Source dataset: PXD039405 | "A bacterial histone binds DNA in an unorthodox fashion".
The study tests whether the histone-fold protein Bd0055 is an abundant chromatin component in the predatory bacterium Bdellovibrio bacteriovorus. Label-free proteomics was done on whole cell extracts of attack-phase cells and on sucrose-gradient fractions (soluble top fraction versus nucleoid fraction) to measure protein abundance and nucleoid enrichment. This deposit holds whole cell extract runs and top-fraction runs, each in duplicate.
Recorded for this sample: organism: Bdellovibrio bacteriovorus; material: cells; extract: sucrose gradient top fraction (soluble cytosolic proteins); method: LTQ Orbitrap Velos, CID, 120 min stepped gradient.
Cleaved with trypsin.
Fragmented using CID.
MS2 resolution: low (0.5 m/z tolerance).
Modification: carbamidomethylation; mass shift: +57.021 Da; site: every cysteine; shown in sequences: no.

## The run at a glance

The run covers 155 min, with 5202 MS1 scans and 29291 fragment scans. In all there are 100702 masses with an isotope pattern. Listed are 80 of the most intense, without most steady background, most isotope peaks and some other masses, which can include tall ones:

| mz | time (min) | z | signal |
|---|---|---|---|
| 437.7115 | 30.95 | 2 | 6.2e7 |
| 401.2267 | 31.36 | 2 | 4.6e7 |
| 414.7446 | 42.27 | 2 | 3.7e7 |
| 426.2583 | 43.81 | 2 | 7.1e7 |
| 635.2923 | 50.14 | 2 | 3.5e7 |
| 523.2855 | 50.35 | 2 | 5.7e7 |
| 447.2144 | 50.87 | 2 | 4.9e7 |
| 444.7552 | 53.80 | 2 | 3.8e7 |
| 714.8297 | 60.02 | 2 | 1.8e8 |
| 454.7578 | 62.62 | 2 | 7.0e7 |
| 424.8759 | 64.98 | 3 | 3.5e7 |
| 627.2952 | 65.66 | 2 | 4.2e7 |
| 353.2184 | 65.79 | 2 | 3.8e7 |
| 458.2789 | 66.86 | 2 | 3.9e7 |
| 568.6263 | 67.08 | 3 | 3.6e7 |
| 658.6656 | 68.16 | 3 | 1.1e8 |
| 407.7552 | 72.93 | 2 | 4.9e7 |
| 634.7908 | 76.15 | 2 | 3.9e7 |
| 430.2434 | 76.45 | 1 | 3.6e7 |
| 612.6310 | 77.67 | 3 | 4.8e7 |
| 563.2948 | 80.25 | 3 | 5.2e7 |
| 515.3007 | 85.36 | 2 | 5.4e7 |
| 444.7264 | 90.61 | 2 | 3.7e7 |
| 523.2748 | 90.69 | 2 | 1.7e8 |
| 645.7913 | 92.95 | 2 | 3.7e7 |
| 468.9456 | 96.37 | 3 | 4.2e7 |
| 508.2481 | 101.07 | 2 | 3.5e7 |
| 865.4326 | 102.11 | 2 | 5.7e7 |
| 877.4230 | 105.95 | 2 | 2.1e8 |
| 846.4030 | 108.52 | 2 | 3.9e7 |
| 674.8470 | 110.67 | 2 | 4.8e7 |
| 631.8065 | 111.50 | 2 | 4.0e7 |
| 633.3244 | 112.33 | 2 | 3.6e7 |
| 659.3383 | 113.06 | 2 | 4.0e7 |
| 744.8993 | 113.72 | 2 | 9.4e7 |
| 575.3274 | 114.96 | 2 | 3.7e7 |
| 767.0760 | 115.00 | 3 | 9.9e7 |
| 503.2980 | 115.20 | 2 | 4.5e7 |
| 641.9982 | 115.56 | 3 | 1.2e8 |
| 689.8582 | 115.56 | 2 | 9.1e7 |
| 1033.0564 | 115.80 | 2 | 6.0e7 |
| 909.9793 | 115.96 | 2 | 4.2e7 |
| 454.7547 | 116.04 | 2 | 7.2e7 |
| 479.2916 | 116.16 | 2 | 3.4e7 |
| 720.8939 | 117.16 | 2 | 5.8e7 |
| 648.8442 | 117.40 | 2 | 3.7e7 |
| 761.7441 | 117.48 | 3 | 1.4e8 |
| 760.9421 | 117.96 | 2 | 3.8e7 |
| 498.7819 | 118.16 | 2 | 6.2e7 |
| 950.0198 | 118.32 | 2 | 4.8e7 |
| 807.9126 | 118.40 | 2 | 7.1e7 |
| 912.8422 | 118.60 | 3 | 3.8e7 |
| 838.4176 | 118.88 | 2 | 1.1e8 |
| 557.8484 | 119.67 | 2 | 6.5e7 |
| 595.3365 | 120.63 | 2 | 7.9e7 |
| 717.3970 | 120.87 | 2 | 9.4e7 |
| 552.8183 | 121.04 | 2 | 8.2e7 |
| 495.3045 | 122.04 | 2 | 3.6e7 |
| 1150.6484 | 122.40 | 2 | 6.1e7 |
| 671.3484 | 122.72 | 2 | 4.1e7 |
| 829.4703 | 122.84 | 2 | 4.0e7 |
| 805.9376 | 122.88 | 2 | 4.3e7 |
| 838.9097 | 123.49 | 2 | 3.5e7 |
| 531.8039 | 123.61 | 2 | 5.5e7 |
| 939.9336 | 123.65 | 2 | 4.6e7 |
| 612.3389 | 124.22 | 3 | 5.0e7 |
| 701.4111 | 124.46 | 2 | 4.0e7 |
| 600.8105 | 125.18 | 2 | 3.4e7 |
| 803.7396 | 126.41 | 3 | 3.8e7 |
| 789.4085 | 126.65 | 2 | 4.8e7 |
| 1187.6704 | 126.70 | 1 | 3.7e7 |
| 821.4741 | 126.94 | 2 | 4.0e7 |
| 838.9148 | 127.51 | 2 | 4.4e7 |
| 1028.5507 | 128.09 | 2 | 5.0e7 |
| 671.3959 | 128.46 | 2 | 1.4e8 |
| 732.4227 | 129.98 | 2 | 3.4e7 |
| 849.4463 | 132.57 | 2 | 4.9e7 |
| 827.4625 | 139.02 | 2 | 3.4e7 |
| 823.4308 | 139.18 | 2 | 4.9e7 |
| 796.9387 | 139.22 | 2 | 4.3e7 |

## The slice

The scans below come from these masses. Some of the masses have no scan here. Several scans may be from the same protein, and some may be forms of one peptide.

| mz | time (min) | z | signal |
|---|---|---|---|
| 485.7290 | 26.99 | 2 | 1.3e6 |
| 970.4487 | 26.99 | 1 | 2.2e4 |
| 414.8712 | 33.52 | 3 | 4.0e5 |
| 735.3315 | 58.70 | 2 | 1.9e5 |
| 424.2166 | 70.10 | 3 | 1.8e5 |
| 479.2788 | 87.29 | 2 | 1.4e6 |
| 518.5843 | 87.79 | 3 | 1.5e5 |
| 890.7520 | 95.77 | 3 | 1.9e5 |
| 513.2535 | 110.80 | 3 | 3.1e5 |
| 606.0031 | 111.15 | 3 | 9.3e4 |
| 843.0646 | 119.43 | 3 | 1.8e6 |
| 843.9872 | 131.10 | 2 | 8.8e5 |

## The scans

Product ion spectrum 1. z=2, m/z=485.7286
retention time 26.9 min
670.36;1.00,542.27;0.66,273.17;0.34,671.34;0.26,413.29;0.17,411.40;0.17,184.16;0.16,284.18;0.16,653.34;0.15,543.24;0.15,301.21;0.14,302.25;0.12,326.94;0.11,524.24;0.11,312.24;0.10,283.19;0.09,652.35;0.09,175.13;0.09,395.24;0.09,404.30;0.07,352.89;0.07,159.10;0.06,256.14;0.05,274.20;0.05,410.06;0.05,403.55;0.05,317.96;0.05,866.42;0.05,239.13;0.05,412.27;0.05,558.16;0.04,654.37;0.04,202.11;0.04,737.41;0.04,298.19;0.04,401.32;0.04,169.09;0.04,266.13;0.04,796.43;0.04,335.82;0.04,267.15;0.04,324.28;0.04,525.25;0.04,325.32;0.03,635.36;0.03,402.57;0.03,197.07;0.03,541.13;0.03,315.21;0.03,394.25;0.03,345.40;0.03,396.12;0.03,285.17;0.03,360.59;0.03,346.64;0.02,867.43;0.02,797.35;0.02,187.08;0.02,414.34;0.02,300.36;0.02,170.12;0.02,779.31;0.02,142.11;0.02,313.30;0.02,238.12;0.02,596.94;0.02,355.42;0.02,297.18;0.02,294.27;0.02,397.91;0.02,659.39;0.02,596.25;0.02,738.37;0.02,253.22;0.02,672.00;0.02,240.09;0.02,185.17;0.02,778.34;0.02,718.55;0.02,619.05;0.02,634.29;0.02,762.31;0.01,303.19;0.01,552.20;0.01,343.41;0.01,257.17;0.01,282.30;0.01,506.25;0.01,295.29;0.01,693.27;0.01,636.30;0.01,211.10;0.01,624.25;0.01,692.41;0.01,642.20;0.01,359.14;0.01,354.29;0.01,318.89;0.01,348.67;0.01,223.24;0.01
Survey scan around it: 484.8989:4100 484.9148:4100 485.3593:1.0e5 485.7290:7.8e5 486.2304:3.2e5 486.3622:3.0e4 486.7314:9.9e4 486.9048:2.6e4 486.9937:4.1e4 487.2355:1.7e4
Interpretation: NWQETHR
Posterior probability: 0.99
Other candidates: none found
Protein: Uncharacterized protein (Bd2852, Q6MJC8)
Assignments: 670.36: y(5); 542.27: y(4); 273.17: a(2); 671.34: y(5)+i; 413.29: y(3); 284.18: b(2)-NH3; 653.34: y(5)-NH3; 543.24: y(4)+i; 301.21: b(2); 326.94: y(5)-H2O(2+); 524.24: y(4)-H2O; 312.24: y(2); 283.19: b(2)-H2O; 652.35: y(5)-H2O; 175.13: y(1); 395.24: y(3)-H2O; 159.10: imm(W); 654.37: y(5)-NH3+i; 401.32: a(3); 796.43: b(6); 396.12: y(3)-H2O+i; 797.35: b(6)+i; 414.34: y(3)+i

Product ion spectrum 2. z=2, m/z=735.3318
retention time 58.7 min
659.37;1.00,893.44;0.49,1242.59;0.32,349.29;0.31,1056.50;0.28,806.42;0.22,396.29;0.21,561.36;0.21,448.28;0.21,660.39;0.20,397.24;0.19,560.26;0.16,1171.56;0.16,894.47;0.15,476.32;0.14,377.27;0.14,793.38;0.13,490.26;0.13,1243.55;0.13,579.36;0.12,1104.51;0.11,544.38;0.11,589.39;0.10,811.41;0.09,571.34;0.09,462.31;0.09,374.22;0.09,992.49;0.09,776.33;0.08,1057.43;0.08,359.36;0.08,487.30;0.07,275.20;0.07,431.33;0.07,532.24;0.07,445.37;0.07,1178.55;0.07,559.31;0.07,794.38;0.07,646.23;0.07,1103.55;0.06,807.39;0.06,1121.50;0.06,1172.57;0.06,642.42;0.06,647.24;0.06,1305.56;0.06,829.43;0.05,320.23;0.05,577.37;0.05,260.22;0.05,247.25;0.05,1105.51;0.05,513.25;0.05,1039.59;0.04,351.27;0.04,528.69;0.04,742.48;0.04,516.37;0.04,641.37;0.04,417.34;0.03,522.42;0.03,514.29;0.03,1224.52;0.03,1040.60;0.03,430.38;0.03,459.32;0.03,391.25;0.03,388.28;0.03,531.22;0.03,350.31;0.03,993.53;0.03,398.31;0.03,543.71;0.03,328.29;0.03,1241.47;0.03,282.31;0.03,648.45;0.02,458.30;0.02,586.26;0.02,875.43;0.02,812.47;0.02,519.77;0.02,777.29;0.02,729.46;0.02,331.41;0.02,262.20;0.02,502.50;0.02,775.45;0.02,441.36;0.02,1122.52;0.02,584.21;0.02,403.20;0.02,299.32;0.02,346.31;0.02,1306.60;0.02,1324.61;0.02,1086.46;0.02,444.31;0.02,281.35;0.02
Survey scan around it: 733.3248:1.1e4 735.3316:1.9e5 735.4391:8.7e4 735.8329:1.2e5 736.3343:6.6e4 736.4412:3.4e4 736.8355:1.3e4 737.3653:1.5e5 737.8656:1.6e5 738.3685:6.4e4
Interpretation: QVADYSM(ox)PNVSDK
Posterior probability: 0.99
Other candidates: none found
Protein: Capsular polysaccharide synthesis enzyme Cap5G (capG, Q6MME0)
Assignments: 659.37: y(6); 893.44: y(8); 1242.59: y(11); 349.29: y(3); 1056.50: y(9); 806.42: y(7); 396.29: b(4)-H2O; 448.28: y(4); 660.39: y(6)+i; 560.26: b(5)-NH3; 1171.56: y(10); 894.47: y(8)+i; 793.38: b(7)-H2O; 1243.55: y(11)+i; 1104.51: b(10)-NH3; 544.38: y(5)-H2O; 811.41: b(7); 1057.43: y(9)+i; 431.33: y(4)-NH3; 559.31: b(5)-H2O; 646.23: b(6)-H2O; 1103.55: b(10)-H2O; 807.39: y(7)+i; 1121.50: b(10); 1172.57: y(10)+i; 642.42: y(6)-NH3; 1305.56: b(12)-H2O; 577.37: b(5); 1105.51: b(10)-NH3+i; 641.37: y(6)-H2O; 1224.52: y(11)-H2O; 350.31: y(3)+i; 282.31: b(3)-NH3; 586.26: y(10)(2+); 875.43: y(8)-H2O; 812.47: b(7)+i; 262.20: y(2); 1122.52: b(10)+i; 1324.61: y(12)-NH3

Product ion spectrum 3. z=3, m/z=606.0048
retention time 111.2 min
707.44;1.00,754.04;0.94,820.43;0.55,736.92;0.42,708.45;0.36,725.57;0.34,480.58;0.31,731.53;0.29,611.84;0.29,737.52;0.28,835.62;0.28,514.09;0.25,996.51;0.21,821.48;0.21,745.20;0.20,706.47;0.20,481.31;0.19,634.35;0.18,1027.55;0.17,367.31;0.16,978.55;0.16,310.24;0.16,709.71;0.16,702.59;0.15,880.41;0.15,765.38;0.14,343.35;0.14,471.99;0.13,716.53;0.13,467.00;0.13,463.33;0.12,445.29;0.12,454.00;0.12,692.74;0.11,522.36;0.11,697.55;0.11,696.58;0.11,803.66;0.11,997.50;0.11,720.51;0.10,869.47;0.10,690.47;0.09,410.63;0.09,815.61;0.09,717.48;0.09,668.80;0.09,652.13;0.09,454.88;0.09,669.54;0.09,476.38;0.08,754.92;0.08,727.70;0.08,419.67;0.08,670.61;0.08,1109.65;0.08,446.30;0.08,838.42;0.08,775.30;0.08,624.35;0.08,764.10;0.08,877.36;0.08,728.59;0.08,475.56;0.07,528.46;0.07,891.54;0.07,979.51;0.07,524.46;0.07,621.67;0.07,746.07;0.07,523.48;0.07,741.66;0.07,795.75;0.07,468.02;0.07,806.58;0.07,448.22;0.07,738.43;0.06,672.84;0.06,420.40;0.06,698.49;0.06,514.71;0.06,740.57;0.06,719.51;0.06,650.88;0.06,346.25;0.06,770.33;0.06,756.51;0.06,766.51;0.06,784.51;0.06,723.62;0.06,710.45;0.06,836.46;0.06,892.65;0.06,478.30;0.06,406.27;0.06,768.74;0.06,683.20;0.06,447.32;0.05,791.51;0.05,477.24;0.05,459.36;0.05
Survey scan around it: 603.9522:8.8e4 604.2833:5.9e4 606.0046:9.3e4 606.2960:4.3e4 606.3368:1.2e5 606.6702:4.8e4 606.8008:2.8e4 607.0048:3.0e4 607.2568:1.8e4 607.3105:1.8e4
Interpretation: SVAHTQITSALLNLGYK
Posterior probability: 0.99
Other candidates: none found
Protein: Holliday junction branch migration complex subunit RuvA (ruvA, Q6MKB7)
Assignments: 707.44: y(6); 754.04: b(15)(2+); 820.43: y(7); 708.45: y(6)+i; 725.57: b(14)(2+); 480.58: y(4); 611.84: b(12)(2+); 737.52: b(7); 835.62: b(16)(2+); 996.51: b(10); 821.48: y(7)+i; 367.31: y(3); 978.55: y(9); 310.24: y(2); 716.53: b(14)-H2O(2+); 463.33: b(9)(2+) or y(4)-NH3; 997.50: b(10)+i; 815.61: y(15)(2+); 668.80: b(13)(2+); 419.67: b(8)(2+); 1109.65: b(11); 838.42: b(8); 624.35: b(6); 891.54: y(8); 738.43: b(7)+i; 719.51: b(7)-H2O; 478.30: b(5)-H2O

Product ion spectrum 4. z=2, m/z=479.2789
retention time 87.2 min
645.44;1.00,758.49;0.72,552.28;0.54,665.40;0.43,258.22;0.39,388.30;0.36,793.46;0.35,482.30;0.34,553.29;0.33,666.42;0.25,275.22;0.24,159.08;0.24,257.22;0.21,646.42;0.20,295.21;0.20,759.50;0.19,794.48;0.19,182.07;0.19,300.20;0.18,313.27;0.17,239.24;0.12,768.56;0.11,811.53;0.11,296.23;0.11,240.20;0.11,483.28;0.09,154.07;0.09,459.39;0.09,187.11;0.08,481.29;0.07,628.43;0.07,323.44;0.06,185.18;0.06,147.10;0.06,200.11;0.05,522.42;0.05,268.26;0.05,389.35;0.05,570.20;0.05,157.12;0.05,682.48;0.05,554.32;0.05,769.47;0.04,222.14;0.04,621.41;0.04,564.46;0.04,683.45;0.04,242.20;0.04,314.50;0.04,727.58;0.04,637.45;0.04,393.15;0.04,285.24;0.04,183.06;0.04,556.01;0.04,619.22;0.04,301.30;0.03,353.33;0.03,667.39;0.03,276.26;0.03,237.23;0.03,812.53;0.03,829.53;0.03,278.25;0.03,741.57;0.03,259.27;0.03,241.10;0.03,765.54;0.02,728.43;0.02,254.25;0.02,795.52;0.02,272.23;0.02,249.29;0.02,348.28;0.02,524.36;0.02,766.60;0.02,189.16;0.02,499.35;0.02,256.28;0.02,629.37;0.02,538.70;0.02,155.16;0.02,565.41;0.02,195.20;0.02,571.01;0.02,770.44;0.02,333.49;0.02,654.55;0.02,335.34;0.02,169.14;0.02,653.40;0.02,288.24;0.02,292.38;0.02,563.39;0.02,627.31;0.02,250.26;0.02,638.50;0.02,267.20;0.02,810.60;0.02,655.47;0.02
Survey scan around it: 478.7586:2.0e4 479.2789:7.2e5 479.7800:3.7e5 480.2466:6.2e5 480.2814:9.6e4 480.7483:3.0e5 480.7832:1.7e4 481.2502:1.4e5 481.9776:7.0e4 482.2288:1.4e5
Interpretation: QALWALQK
Posterior probability: 0.99
Other candidates: none found
Protein: Uncharacterized protein (Bd2852, Q6MJC8)
Assignments: 645.44: y(5); 758.49: y(6); 552.28: b(5)-H2O; 665.40: b(6)-H2O; 258.22: y(2)-NH3; 388.30: y(3); 793.46: b(7)-H2O; 482.30: b(4)-NH3; 275.22: y(2); 159.08: imm(W); 257.22: y(2)-H2O; 646.42: y(5)+i; 295.21: b(3)-H2O; 759.50: y(6)+i; 182.07: b(2)-H2O; 313.27: b(3); 811.53: b(7); 483.28: b(4)-NH3+i; 459.39: y(4); 481.29: b(4)-H2O; 628.43: y(5)-NH3; 147.10: y(1); 200.11: b(2); 389.35: y(3)+i; 683.45: b(6); 285.24: a(3); 829.53: y(7); 499.35: b(4); 629.37: y(5)-NH3+i

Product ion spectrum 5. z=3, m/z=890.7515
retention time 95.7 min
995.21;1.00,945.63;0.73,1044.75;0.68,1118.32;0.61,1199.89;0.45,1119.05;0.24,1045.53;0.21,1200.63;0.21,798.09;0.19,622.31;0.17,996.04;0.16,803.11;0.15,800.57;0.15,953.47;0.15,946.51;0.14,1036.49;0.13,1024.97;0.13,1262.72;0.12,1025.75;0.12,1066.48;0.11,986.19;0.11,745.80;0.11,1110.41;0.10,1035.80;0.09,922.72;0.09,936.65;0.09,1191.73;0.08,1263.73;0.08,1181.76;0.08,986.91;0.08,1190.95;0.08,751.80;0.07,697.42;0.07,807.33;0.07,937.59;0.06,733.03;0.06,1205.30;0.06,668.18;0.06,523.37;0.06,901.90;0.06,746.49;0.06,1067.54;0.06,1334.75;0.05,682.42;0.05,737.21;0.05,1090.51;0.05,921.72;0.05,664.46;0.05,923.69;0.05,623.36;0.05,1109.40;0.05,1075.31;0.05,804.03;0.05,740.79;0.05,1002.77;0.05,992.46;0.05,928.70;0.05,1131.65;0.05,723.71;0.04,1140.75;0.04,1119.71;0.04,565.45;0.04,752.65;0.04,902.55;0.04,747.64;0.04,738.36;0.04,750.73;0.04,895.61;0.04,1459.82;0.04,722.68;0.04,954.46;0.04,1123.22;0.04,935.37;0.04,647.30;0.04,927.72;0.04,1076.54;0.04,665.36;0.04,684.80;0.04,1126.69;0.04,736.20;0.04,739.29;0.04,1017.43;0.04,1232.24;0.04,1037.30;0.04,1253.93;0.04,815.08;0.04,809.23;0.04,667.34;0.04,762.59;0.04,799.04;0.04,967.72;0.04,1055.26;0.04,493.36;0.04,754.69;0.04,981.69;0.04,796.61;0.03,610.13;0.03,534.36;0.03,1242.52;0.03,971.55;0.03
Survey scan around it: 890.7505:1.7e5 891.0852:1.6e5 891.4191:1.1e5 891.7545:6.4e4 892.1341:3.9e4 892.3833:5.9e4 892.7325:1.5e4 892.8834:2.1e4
Interpretation: SGQYFVVSAHREENIESDVNFDK
Posterior probability: 0.99
Other candidates: none found
Protein: Capsular polysaccharide synthesis enzyme Cap5G (capG, Q6MME0)
Assignments: 995.21: y(17)(2+); 945.63: y(16)(2+); 1044.75: y(18)(2+); 1118.32: y(19)(2+); 1199.89: y(20)(2+); 798.09: y(13)(2+); 622.31: y(5); 803.11: b(14)(2+); 953.47: y(8); 1024.97: b(18)(2+); 1262.72: b(22)(2+); 1066.48: y(9); 986.19: y(17)-H2O(2+); 745.80: b(13)(2+) or y(19)(3+); 936.65: y(16)-H2O(2+); 523.37: y(4); 1067.54: y(9)+i; 682.42: b(6); 623.36: y(5)+i; 954.46: y(8)+i

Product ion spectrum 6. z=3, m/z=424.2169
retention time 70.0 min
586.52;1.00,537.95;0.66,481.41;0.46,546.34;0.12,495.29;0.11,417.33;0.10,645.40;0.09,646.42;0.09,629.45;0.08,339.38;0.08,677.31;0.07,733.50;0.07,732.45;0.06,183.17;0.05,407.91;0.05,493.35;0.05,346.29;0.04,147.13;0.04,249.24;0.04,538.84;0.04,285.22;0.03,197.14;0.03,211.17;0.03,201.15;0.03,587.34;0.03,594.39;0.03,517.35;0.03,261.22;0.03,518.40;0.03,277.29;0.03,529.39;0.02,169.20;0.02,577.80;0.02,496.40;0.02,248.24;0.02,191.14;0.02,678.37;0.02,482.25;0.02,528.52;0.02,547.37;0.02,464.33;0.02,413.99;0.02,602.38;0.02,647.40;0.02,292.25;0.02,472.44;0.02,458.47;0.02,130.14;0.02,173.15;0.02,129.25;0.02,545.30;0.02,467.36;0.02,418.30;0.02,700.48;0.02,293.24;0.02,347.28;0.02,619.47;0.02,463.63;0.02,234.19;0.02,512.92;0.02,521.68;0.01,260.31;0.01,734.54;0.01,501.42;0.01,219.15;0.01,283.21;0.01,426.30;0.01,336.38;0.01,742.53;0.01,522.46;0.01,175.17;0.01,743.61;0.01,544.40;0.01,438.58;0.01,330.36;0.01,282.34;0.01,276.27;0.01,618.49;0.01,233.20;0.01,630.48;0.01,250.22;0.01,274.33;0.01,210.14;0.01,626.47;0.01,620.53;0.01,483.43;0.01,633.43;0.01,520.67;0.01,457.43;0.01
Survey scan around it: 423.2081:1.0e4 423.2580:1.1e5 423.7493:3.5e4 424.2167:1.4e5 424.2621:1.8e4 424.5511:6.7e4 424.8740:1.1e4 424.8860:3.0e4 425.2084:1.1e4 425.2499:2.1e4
Interpretation: VPIFHMEAGNR
Posterior probability: 0.99
Other candidates: none found
Protein: Capsular polysaccharide synthesis enzyme Cap5G (capG, Q6MME0)
Assignments: 586.52: y(10)(2+); 537.95: y(9)(2+); 481.41: y(8)(2+); 546.34: y(5); 417.33: y(4); 339.38: y(6)(2+); 677.31: y(6); 407.91: y(7)(2+); 346.29: y(3); 197.14: b(2); 594.39: b(5); 169.20: a(2); 678.37: y(6)+i; 547.37: y(5)+i; 418.30: y(4)+i

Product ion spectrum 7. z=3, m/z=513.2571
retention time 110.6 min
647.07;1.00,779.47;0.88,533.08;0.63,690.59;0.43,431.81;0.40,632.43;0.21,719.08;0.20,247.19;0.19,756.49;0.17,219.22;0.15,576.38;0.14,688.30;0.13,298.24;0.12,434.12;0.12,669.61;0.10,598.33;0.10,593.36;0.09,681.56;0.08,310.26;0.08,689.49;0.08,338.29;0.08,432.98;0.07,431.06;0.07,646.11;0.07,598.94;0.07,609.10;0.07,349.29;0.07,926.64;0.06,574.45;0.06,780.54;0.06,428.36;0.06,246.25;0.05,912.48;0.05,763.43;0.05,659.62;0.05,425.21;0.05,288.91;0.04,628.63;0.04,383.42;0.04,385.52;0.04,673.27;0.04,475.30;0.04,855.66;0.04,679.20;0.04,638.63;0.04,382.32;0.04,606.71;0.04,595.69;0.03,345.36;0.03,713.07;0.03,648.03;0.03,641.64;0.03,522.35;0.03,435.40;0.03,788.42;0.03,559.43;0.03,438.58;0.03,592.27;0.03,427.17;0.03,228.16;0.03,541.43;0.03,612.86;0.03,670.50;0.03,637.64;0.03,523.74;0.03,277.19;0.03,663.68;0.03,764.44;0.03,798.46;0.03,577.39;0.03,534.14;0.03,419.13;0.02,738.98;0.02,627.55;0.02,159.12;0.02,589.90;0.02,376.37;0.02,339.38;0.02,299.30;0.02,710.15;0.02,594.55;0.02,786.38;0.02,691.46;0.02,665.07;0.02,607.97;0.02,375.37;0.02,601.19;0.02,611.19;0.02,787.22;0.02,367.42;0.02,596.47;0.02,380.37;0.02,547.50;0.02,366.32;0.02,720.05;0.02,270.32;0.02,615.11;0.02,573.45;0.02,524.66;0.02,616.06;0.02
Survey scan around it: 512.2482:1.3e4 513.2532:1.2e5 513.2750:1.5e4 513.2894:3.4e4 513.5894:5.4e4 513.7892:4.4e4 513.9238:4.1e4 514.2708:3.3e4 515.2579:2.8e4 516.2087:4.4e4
Interpretation: TGSPMFEVLTHYR
Posterior probability: 0.90
Other candidates: none found
Protein: Capsular polysaccharide synthesis enzyme Cap5G (capG, Q6MME0)
Assignments: 647.07: y(10)(2+); 533.08: y(8)(2+); 690.59: y(11)(2+); 431.81: y(10)(3+); 719.08: y(12)(2+); 576.38: y(4); 598.33: y(9)(2+); 681.56: y(11)-H2O(2+); 338.29: y(2); 246.25: b(3); 475.30: y(3); 577.39: y(4)+i; 159.12: b(2)

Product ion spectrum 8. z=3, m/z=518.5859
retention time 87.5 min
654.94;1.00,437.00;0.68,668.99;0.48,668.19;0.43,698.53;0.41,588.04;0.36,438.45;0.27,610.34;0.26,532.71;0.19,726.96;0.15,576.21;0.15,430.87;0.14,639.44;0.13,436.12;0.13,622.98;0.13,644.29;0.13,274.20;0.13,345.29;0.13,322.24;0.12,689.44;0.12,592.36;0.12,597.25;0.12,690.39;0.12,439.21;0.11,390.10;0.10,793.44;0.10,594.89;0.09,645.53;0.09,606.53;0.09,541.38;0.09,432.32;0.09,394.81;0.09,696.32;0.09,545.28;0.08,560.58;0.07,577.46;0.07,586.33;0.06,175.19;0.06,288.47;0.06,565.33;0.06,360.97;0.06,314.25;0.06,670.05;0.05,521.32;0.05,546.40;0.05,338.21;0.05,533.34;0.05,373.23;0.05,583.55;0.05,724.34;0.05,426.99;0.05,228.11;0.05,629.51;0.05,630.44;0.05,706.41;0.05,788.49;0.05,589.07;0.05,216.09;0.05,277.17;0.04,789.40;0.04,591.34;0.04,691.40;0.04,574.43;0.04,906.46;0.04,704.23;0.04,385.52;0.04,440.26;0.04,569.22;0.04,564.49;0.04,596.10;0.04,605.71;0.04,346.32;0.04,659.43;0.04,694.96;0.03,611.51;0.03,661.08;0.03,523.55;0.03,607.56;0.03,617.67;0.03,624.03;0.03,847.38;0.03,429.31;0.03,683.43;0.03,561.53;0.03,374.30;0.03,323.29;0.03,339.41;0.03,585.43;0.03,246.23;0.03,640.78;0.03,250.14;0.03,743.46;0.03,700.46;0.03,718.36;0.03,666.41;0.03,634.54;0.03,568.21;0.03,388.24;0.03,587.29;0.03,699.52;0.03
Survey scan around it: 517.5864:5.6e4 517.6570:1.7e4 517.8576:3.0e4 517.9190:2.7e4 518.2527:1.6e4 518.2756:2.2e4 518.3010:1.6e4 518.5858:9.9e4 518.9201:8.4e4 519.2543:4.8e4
Against scan 7, the neutral mass is about 15.99 Da heavier. Recurring here: that scan's y(2), y(4) and y(8)(2+). Moved by the same mass, divided by the ion's charge: that scan's y(9)(2+) to 606.53, y(10)(2+) to 654.94, y(10)(3+) to 437.00, y(11)(2+) to 698.53, y(12)(2+) to 726.96.
Interpretation: TGSPM(ox)FEVLTHYR
Posterior probability: 0.99
Other candidates: none found
Protein: Capsular polysaccharide synthesis enzyme Cap5G (capG, Q6MME0)
Assignments: 654.94: y(10)(2+); 437.00: y(10)(3+); 698.53: y(11)(2+); 532.71: y(8)(2+); 726.96: y(12)(2+); 576.21: y(4); 345.29: y(5)(2+); 689.44: y(5); 606.53: y(9)(2+); 394.81: y(6)(2+); 175.19: y(1); 338.21: y(2); 788.49: y(6)

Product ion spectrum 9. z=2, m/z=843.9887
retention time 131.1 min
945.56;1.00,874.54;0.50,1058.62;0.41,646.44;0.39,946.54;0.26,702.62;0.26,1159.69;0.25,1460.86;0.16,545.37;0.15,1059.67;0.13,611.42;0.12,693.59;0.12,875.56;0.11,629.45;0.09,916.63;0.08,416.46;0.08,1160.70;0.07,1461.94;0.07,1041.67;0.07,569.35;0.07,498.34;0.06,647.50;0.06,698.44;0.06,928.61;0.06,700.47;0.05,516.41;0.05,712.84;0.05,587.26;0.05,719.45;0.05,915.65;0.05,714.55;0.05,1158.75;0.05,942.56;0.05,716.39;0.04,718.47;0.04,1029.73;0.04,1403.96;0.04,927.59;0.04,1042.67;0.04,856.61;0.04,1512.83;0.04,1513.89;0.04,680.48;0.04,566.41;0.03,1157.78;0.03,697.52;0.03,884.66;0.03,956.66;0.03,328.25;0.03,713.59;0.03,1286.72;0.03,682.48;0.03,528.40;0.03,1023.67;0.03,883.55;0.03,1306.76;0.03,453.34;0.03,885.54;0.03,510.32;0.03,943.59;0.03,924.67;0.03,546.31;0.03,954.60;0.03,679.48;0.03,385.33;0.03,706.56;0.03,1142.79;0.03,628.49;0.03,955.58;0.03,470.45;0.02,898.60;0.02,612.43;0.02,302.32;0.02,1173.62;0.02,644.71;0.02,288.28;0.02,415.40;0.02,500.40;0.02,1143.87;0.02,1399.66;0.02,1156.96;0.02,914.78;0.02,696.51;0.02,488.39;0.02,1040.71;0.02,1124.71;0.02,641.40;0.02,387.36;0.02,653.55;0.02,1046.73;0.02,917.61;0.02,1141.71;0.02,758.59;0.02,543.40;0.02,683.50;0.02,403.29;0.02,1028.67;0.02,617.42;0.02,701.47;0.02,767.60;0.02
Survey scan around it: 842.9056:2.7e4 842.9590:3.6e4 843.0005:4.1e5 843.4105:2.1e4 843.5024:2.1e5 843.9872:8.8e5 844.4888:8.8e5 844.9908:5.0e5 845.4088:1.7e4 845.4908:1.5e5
Interpretation: no confident match

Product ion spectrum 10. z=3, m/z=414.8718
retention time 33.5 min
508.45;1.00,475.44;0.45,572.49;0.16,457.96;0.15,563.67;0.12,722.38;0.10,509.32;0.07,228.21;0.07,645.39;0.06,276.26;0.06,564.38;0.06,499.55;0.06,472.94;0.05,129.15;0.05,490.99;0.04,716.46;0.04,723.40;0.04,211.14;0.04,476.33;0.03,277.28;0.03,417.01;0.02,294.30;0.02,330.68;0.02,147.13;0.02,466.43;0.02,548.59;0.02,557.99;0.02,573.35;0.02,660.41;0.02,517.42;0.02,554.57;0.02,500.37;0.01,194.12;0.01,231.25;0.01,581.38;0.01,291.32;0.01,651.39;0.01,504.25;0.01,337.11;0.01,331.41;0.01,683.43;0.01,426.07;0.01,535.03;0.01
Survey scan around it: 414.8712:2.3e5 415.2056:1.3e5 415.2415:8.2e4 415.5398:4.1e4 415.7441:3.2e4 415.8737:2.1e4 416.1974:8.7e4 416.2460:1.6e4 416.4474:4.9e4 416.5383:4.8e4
Interpretation: not identified

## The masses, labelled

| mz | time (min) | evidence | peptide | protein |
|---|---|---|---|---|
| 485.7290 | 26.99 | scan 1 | NWQETHR | Uncharacterized protein (Q6MJC8) |
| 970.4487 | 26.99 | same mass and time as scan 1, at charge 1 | NWQETHR | Uncharacterized protein (Q6MJC8) |
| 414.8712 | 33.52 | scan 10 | no label | - |
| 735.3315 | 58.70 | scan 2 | QVADYSM(ox)PNVSDK | capG |
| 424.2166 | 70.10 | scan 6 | VPIFHMEAGNR | capG |
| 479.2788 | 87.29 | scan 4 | QALWALQK | Uncharacterized protein (Q6MJC8) |
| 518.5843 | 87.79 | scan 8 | TGSPM(ox)FEVLTHYR | capG |
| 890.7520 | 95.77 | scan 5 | SGQYFVVSAHREENIESDVNFDK | capG |
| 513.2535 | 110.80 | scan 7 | TGSPMFEVLTHYR | capG |
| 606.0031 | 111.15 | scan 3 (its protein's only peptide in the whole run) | SVAHTQITSALLNLGYK | ruvA (rests on one peptide) |
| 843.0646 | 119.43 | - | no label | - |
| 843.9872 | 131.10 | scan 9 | no label | - |

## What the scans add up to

- Scans 1 and 4: 2 peptides of Uncharacterized protein (Bd2852, Q6MJC8). These scans cover residues 15-22 and 145-151 of its 159 residues.
- Scans 2, 5, 6, 7 and 8: 4 peptides of Capsular polysaccharide synthesis enzyme Cap5G (capG, Q6MME0). These scans cover residues 112-122, 168-180, 196-218 and 344-356 of its 375 residues.